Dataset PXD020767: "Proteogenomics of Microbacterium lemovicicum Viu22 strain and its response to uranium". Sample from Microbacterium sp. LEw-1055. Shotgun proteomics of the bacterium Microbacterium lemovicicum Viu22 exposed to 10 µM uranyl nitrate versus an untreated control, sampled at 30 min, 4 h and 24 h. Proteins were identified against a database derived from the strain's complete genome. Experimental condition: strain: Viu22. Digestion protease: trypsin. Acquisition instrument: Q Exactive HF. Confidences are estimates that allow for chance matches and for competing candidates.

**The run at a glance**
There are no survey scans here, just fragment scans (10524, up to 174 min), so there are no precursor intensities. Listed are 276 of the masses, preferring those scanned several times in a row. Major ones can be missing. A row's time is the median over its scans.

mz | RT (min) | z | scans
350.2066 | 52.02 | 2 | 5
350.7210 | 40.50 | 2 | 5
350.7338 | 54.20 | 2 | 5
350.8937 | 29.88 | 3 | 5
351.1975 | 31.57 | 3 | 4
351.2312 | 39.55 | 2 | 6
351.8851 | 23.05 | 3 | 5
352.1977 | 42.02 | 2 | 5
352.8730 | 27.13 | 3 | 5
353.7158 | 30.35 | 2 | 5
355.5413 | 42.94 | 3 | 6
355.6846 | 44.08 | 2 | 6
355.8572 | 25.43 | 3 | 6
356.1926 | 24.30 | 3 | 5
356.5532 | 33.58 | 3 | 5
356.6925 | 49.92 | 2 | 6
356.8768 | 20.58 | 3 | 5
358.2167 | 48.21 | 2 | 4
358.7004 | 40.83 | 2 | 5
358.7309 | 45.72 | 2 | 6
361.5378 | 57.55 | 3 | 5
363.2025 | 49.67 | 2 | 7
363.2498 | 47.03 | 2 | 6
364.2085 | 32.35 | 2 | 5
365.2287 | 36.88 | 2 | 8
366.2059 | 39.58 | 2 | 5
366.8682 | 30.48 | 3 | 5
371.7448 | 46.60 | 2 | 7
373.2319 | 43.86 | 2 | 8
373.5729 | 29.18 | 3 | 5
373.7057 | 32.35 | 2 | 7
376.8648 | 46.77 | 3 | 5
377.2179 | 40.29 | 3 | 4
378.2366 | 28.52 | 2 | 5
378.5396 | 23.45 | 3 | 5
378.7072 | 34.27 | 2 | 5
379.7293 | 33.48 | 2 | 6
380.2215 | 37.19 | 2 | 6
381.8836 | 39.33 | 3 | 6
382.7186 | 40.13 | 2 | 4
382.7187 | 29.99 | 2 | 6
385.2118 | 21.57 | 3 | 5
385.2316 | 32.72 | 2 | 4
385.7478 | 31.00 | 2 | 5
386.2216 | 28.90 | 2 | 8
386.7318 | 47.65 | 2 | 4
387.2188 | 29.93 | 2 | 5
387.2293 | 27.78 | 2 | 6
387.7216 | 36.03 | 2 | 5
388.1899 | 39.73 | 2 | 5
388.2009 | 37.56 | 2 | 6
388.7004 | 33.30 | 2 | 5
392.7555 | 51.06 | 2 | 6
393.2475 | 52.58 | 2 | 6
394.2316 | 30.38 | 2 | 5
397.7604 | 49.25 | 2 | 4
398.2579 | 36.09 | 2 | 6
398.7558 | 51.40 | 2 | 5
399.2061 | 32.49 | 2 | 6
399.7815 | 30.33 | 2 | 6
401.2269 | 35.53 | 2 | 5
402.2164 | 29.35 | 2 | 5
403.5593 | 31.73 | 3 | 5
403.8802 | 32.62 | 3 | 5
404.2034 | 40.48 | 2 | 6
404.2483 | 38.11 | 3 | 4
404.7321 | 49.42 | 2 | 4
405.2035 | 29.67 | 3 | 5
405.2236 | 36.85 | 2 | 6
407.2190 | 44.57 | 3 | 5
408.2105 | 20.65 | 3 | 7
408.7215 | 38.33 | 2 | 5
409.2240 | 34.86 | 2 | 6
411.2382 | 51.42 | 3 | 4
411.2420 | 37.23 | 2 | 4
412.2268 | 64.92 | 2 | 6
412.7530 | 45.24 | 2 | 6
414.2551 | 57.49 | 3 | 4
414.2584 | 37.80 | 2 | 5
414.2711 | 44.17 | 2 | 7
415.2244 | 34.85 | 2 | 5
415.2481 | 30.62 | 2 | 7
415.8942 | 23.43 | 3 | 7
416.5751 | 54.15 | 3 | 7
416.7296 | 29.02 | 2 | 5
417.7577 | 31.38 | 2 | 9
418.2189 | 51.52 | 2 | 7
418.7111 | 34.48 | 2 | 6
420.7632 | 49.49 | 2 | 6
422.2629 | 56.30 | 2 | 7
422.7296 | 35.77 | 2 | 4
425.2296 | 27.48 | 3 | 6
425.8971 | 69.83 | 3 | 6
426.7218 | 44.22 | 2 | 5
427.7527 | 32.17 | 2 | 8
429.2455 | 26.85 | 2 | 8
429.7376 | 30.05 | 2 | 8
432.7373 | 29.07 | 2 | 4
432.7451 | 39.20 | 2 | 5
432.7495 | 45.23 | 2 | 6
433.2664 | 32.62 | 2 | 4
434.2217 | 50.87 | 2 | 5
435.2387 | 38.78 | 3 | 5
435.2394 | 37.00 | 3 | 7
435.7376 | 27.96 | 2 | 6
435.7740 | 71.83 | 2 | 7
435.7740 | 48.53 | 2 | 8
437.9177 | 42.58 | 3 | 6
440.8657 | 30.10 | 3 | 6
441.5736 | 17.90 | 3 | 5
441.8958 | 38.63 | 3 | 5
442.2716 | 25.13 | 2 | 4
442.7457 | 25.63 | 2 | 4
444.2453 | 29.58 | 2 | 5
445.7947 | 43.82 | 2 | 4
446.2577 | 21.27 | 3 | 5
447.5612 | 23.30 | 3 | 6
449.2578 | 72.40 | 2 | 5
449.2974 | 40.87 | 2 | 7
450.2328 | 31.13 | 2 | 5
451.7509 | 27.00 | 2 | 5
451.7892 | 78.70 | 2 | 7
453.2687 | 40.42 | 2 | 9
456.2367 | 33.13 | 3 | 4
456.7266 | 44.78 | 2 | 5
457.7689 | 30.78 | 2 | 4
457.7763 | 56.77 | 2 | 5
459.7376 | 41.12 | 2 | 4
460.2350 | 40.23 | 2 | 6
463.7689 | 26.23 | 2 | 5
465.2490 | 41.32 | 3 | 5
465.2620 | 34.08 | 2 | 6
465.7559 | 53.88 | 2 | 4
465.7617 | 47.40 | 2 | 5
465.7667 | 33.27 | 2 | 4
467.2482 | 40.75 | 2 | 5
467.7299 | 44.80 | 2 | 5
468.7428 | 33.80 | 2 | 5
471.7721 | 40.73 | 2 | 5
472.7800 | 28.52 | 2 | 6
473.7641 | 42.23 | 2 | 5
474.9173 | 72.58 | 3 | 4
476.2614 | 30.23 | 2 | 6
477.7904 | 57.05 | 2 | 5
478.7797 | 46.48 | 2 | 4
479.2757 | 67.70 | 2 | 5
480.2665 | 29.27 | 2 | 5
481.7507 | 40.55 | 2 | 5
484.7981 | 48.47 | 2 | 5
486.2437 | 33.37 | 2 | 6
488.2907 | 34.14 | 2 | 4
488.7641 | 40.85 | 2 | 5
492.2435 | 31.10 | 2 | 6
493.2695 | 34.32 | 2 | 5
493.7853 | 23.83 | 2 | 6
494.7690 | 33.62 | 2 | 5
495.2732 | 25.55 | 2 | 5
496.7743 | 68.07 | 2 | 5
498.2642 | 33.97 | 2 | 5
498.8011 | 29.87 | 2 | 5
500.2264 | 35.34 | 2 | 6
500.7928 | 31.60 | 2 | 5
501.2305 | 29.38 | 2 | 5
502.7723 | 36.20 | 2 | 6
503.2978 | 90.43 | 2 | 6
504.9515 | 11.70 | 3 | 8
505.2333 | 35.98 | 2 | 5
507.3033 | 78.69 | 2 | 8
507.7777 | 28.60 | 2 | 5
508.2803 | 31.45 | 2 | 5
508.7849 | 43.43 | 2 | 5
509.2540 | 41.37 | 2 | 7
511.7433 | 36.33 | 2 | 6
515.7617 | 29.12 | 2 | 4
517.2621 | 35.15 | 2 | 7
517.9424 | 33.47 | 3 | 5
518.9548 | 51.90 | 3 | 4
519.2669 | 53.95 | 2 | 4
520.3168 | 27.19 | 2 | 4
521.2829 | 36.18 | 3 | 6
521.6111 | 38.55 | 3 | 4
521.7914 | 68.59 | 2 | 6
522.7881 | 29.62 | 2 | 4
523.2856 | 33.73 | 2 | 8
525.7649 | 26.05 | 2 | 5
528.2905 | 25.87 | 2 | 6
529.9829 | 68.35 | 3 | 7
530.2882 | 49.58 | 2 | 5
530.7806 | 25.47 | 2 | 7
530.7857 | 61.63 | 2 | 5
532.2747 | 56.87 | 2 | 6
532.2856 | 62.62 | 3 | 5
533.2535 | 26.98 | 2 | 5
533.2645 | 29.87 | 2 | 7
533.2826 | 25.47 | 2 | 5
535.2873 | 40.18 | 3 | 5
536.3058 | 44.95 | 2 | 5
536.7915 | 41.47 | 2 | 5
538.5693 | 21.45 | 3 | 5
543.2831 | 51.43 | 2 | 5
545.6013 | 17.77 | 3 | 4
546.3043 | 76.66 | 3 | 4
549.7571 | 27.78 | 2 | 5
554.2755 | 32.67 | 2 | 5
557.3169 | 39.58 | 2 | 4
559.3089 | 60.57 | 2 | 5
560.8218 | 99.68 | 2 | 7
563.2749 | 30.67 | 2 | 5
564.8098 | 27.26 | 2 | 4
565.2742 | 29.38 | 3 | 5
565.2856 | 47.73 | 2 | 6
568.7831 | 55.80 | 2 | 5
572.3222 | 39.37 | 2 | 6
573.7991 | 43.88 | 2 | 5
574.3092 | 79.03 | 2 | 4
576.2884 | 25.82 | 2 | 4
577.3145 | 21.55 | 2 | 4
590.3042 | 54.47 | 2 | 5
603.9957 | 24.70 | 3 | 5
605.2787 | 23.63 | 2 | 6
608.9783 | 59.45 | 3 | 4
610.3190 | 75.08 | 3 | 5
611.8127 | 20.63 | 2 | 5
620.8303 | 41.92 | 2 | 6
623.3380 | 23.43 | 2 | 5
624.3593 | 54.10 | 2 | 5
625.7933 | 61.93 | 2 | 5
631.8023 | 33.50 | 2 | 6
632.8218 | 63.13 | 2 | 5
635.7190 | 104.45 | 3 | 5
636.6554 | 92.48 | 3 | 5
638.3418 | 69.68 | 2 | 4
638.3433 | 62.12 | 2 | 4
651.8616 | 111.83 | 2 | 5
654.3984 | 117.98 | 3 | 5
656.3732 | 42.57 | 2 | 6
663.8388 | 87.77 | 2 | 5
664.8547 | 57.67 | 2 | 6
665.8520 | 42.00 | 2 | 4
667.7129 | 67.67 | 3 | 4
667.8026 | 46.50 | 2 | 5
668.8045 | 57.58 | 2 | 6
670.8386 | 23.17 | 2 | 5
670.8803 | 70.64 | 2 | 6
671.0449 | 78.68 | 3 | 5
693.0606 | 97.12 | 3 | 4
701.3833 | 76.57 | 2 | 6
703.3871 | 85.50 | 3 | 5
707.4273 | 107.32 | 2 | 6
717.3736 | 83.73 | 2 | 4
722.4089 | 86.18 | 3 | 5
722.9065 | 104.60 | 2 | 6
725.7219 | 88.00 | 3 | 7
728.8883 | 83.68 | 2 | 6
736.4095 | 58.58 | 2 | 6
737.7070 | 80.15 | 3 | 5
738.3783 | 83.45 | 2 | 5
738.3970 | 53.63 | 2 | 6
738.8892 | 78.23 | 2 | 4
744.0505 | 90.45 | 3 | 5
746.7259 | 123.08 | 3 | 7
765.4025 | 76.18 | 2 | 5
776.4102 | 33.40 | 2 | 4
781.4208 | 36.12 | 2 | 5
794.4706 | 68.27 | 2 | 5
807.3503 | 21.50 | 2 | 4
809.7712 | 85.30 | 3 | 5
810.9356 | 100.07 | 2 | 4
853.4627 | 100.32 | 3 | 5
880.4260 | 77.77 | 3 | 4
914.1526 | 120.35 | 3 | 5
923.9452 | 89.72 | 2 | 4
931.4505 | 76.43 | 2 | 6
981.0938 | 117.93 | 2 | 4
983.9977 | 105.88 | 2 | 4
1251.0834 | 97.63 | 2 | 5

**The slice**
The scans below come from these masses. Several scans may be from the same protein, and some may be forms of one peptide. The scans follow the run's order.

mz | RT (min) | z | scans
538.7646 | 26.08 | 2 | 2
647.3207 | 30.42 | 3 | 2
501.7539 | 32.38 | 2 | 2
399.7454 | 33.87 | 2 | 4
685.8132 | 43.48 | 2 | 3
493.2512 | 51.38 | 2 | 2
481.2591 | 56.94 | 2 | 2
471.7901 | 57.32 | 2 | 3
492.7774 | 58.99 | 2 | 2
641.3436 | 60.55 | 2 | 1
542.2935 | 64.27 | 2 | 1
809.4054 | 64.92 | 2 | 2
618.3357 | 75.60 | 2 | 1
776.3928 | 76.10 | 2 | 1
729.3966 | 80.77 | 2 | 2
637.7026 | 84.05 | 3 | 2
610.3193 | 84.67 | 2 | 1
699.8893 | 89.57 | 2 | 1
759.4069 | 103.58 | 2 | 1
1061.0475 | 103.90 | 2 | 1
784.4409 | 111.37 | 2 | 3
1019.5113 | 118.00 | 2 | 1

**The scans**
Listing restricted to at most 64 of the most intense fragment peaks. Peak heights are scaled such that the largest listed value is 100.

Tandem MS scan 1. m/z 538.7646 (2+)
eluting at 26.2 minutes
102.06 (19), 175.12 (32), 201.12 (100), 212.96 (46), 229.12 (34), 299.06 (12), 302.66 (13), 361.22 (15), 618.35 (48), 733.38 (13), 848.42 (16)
Plausible peptides: {"VEDDGTVSVR": "firm"}
Annotation: 102.06 (immonium E); 175.12 (y1); 201.12 (a2); 229.12 (b2); 361.22 (y3); 618.35 (y6); 733.38 (y7); 848.42 (y8)

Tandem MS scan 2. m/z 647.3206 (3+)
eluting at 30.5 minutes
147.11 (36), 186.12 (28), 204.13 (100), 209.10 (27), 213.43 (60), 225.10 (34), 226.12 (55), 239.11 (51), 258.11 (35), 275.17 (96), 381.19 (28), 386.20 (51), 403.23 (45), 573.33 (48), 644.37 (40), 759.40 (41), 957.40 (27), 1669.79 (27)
Plausible peptides: {"AATHSGGDAGDKLDAAVQAGK": "good"}
Annotation: 147.11 (y1); 186.12 (y2-H2O); 204.13 (y2); 225.10 (int(HS)); 226.12 (b3-H2O); 239.11 (int(TH)); 258.11 (int(DAA)); 275.17 (y3); 381.19 (b4); 386.20 (y4-NH3); 403.23 (y4); 573.33 (y6); 644.37 (y7); 759.40 (y8)

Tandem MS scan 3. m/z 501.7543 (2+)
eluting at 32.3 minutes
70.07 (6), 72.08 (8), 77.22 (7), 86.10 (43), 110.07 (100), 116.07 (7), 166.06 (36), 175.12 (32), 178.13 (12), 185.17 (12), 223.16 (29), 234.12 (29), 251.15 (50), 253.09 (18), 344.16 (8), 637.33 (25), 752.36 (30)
Plausible peptides: {"LHDYLGER": "good"}
Annotation: 86.10 (immonium L/I); 110.07 (immonium H); 175.12 (y1); 223.16 (a2); 251.15 (b2); 253.09 (int(HD)); 344.16 (y3-NH3); 637.33 (y5); 752.36 (y6)

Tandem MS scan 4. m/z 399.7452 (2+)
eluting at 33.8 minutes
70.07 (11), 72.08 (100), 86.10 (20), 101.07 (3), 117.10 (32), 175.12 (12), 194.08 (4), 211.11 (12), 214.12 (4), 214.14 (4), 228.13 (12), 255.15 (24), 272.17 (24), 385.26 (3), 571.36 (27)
Plausible peptides: {"VQSVIPR": "firm"}
Annotation: 70.07 (immonium P); 72.08 (immonium V); 86.10 (immonium L/I); 101.07 (immonium Q); 175.12 (y1); 211.11 (b2-NH3); 228.13 (b2); 255.15 (y2-NH3); 272.17 (y2); 385.26 (y3); 571.36 (y5)

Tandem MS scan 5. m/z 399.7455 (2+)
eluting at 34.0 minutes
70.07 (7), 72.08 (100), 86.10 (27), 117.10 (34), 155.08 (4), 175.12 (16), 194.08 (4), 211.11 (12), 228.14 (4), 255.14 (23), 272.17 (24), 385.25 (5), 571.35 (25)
The same precursor as scan 4 and at about the same time. Recurring here: that scan's b2, y1, y2, y3 and y5.
Plausible peptides: {"VQSVIPR": "firm"}
Annotation: 70.07 (immonium P); 72.08 (immonium V); 86.10 (immonium L/I); 175.12 (y1); 211.11 (b2-NH3); 228.14 (b2); 255.14 (y2-NH3); 272.17 (y2); 385.25 (y3); 571.35 (y5)

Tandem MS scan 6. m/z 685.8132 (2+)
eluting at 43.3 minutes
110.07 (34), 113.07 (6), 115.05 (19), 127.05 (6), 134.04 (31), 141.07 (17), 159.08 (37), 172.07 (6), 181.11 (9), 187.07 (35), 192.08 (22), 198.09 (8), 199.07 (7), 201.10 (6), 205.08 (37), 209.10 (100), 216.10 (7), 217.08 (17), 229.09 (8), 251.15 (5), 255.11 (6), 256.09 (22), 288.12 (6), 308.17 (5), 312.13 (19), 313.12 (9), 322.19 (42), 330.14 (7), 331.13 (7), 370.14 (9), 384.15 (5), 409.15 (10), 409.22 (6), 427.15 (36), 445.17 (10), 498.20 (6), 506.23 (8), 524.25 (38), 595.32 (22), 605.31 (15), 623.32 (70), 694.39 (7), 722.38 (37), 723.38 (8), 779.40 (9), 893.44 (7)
Plausible peptides: {"AHLSDVVGGGGTDAD": "firm"}
Annotation: 110.07 (immonium H); 115.05 (int(GG)); 134.04 (y1); 141.07 (int(GT-H2O)); 159.08 (int(GT)); 172.07 (int(GGG)); 181.11 (a2); 187.07 (y2-H2O); 198.09 (int(GGT-H2O)); 199.07 (int(TD-H2O)); 205.08 (y2); 209.10 (b2); 216.10 (int(GGT)); 217.08 (int(TD)); 229.09 (int(GGGG)); 251.15 (int(HL)); 288.12 (int(TDA)); 322.19 (b3); 331.13 (int(GGTD)); 409.22 (b4); 506.23 (b5-H2O); 524.25 (b5); 595.32 (a6); 605.31 (b6-H2O); 623.32 (b6); 694.39 (a7); 722.38 (b7); 779.40 (b8); 893.44 (b10)

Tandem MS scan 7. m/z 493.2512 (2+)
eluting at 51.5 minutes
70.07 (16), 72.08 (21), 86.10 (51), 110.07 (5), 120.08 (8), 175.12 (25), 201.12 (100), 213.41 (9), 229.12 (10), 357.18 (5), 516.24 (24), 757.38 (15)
Plausible peptides: {"DIAGLPEDR": "firm"}
Annotation: 70.07 (immonium P); 86.10 (immonium L/I); 175.12 (y1); 201.12 (a2); 229.12 (b2); 357.18 (b4); 516.24 (y4); 757.38 (y7)

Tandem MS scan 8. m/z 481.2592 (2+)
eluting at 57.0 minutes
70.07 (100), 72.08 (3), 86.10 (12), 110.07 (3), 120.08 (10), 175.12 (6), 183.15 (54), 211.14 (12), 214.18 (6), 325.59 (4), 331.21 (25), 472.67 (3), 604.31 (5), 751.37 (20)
Plausible peptides: {"PLFGTDGVR": "good"}
Annotation: 70.07 (immonium P); 72.08 (immonium V); 86.10 (immonium L/I); 120.08 (immonium F); 175.12 (y1); 183.15 (a2); 211.14 (b2); 331.21 (y3); 604.31 (y6); 751.37 (y7)

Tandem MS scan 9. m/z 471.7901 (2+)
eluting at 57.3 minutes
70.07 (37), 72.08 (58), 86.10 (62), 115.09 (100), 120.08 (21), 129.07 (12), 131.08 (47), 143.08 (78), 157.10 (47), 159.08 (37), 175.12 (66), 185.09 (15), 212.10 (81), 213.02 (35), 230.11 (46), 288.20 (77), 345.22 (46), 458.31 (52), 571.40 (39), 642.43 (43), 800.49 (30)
Plausible peptides: {"AASAALIGIR": "firm"}
Annotation: 86.10 (immonium L/I); 115.09 (a2); 131.08 (int(AS-CO)); 143.08 (b2); 159.08 (int(AS)); 175.12 (y1); 212.10 (b3-H2O); 230.11 (b3); 288.20 (y2); 345.22 (y3); 458.31 (y4); 571.40 (y5); 642.43 (y6); 800.49 (y8)

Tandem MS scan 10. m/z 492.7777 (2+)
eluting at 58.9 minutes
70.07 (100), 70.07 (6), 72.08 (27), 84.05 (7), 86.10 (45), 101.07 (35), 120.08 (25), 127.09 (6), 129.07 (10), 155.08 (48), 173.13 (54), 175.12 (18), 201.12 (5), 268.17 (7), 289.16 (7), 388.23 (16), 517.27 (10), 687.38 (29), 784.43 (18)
Plausible peptides: {"SLPGLEVGGR": "firm"}
Annotation: 70.07 (immonium P); 72.08 (immonium V); 84.05 (immonium E-H2O); 86.10 (immonium L/I); 127.09 (int(PG-CO)); 155.08 (int(PG)); 173.13 (a2); 175.12 (y1); 201.12 (b2); 268.17 (int(LPG)); 289.16 (y3); 388.23 (y4); 517.27 (y5); 687.38 (y7); 784.43 (y8)

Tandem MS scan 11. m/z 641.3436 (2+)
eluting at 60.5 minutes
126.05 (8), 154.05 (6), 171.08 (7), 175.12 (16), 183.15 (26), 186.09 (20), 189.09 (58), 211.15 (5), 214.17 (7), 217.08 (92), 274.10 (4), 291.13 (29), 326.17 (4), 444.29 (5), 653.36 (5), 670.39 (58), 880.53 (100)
Plausible peptides: {"SEGQPIPEVGLR": "firm"}
Annotation: 175.12 (y1); 183.15 (int(PI-CO)); 186.09 (int(GQ)); 189.09 (a2); 211.15 (int(PI)); 217.08 (b2); 274.10 (b3); 326.17 (int(PEV)); 444.29 (y4); 653.36 (y6-NH3); 670.39 (y6); 880.53 (y8)

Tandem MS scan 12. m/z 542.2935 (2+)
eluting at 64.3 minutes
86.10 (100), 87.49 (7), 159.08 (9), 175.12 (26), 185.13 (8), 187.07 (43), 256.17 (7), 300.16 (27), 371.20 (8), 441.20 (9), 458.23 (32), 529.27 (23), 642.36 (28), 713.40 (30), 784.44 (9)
Plausible peptides: {"DALAALAPADR": "firm"}
Annotation: 86.10 (immonium L/I); 159.08 (a2); 175.12 (y1); 185.13 (int(AL)); 187.07 (b2); 256.17 (int(ALA)); 300.16 (b3); 371.20 (b4); 441.20 (y4-NH3); 458.23 (y4); 529.27 (y5); 642.36 (y6); 713.40 (y7); 784.44 (y8)

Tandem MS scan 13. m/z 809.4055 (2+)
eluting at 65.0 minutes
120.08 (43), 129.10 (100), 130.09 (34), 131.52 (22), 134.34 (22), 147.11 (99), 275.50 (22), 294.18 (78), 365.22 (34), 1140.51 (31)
Plausible peptides: {"HADRDEPFTALAFK": "good"}
Annotation: 120.08 (immonium F); 129.10 (y1-H2O); 130.09 (y1-NH3); 147.11 (y1); 294.18 (y2); 365.22 (y3); 1140.51 (b10)

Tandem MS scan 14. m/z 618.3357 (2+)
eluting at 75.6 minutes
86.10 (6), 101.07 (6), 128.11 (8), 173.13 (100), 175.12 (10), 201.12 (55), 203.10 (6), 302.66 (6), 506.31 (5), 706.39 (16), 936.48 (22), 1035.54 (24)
Plausible peptides: {"TVVTEAEFLAR": "firm"}
Annotation: 86.10 (immonium L/I); 173.13 (a2); 175.12 (y1); 201.12 (b2); 506.31 (y4); 706.39 (y6); 936.48 (y8); 1035.54 (y9)

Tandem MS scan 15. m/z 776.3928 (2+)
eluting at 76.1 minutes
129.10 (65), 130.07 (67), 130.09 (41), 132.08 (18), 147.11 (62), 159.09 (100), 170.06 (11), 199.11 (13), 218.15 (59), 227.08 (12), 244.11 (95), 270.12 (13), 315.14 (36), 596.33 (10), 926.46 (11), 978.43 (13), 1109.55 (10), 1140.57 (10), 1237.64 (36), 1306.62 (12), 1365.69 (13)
Plausible peptides: no confident match

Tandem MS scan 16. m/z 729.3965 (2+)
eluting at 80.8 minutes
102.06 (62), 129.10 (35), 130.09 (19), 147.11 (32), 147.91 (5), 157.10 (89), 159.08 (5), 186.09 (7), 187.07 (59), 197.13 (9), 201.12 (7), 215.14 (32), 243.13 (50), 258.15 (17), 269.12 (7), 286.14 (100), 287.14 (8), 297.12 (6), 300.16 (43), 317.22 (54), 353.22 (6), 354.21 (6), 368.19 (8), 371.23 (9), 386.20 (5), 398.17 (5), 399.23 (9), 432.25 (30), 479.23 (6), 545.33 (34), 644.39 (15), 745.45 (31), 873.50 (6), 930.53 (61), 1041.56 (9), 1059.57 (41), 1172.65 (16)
Plausible peptides: {"VGELEGQTVLDGLK": "firm"}
Annotation: 102.06 (immonium E); 129.10 (a2); 130.09 (y1-NH3); 147.11 (y1); 157.10 (b2); 159.08 (int(GE-CO)); 186.09 (int(GQ)); 187.07 (int(GE)); 201.12 (int(TV)); 215.14 (int(EL-CO)); 243.13 (int(EL)); 258.15 (a3); 269.12 (int(GQT-H2O)); 286.14 (b3); 287.14 (int(GQT)); 300.16 (int(GEL)); 317.22 (y3); 371.23 (a4); 386.20 (int(GQTV)); 399.23 (b4); 432.25 (y4); 545.33 (y5); 644.39 (y6); 745.45 (y7); 873.50 (y8); 930.53 (y9); 1041.56 (y10-H2O); 1059.57 (y10); 1172.65 (y11)

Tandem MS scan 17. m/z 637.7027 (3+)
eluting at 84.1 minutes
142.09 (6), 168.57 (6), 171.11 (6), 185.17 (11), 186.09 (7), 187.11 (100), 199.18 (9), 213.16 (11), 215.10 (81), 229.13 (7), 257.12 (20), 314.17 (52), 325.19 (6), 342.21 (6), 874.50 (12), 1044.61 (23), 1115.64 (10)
Plausible peptides: {"DVVIIGAGAAGLTAANELKK": "good"}
Annotation: 171.11 (int(IG)); 185.17 (int(VI-CO)); 186.09 (int(AN)); 187.11 (a2); 213.16 (int(VI)); 215.10 (b2); 257.12 (int(AAN)); 314.17 (b3); 874.50 (y8); 1044.61 (y10); 1115.64 (y11)

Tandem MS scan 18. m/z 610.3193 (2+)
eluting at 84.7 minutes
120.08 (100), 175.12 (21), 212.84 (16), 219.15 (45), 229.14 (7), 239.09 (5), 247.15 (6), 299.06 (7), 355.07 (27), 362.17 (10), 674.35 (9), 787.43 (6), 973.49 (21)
Plausible peptides: {"FVDALAEAIDR": "firm"}
Annotation: 120.08 (immonium F); 175.12 (y1); 219.15 (a2); 229.14 (b2-H2O); 247.15 (b2); 362.17 (b3); 674.35 (y6); 787.43 (y7); 973.49 (y9)

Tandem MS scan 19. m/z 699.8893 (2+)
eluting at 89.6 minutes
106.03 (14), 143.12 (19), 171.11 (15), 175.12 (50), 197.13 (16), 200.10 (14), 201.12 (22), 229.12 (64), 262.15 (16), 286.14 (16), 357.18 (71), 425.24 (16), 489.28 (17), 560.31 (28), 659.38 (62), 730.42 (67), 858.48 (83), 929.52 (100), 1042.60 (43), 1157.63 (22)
Plausible peptides: {"AGIDLAQAVAQVSR": "firm"}
Annotation: 143.12 (int(GI-CO)); 171.11 (int(GI)); 175.12 (y1); 200.10 (int(AQ)); 201.12 (int(ID-CO)); 229.12 (int(ID)); 262.15 (y2); 286.14 (int(GID)); 357.18 (b4); 489.28 (y4); 560.31 (y5); 659.38 (y6); 730.42 (y7); 858.48 (y8); 929.52 (y9); 1042.60 (y10); 1157.63 (y11)

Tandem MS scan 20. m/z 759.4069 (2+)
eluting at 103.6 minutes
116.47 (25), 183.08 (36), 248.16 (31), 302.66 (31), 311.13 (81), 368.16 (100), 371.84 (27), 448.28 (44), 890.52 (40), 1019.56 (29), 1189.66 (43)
Plausible peptides: {"EAQGLESELLSLTK": "good"}
Annotation: 183.08 (b2-H2O); 248.16 (y2); 311.13 (b3-H2O); 368.16 (b4-H2O); 448.28 (y4); 890.52 (y8); 1019.56 (y9); 1189.66 (y11)

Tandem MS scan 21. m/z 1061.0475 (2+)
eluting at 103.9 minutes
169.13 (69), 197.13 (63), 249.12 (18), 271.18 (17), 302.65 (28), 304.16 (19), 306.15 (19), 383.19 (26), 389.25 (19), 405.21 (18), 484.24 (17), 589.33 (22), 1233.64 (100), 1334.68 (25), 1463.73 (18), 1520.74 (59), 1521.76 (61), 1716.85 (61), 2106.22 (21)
Plausible peptides: {"VGFTPVGETPYGEVVAETRI": "good"}
Annotation: 169.13 (int(PV-CO)); 197.13 (int(PV)); 249.12 (int(FT)); 271.18 (y2-NH3); 304.16 (b3); 306.15 (int(GFT)); 383.19 (int(PVGE)); 389.25 (y3); 405.21 (b4); 589.33 (y5); 1233.64 (y11); 1334.68 (y12); 1463.73 (y13); 1520.74 (y14); 1716.85 (y16)

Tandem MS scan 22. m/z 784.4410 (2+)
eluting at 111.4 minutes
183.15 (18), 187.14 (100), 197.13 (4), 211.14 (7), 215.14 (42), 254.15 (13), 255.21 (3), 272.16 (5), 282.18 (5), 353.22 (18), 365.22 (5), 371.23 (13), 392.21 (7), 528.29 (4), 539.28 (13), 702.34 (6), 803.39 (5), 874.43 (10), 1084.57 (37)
Plausible peptides: {"TIVGLPLATYFSGTK": "firm"}
Annotation: 183.15 (int(LP-CO)); 187.14 (a2); 197.13 (b2-H2O); 211.14 (int(LP)); 215.14 (b2); 282.18 (int(PLA)); 353.22 (b4-H2O); 371.23 (b4); 392.21 (y4); 539.28 (y5); 702.34 (y6); 803.39 (y7); 874.43 (y8); 1084.57 (y10)

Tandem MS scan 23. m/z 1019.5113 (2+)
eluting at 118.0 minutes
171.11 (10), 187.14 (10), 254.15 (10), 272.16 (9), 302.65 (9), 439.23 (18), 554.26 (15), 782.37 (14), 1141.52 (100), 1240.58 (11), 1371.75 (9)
Plausible peptides: {"VATLGDLQVPFDIDDYTR": "good"}
Annotation: 171.11 (b2); 254.15 (b3-H2O); 272.16 (b3); 439.23 (y3); 554.26 (y4); 782.37 (y6); 1141.52 (y9); 1240.58 (y10)

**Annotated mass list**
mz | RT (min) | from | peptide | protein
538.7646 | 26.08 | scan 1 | VEDDGTVSVR | -
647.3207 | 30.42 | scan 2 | AATHSGGDAGDKLDAAVQAGK | -
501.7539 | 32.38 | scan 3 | LHDYLGER | -
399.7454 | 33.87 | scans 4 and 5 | VQSVIPR | -
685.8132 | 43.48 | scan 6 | AHLSDVVGGGGTDAD | -
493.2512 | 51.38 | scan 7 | DIAGLPEDR | -
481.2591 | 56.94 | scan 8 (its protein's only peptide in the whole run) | PLFGTDGVR | glmM (rests on one peptide)
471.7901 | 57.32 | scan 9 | AASAALIGIR | -
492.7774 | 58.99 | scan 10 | SLPGLEVGGR | -
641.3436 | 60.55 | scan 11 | SEGQPIPEVGLR | -
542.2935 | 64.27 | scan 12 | DALAALAPADR | -
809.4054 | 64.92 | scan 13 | HADRDEPFTALAFK | -
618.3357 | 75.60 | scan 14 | TVVTEAEFLAR | -
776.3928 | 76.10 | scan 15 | no label | -
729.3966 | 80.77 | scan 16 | VGELEGQTVLDGLK | -
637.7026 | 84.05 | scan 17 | DVVIIGAGAAGLTAANELKK | -
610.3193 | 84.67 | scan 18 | FVDALAEAIDR | -
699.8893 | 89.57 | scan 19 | AGIDLAQAVAQVSR | -
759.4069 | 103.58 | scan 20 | EAQGLESELLSLTK | -
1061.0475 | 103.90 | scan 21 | VGFTPVGETPYGEVVAETRI | -
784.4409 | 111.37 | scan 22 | TIVGLPLATYFSGTK | -
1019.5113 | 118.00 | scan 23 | VATLGDLQVPFDIDDYTR | -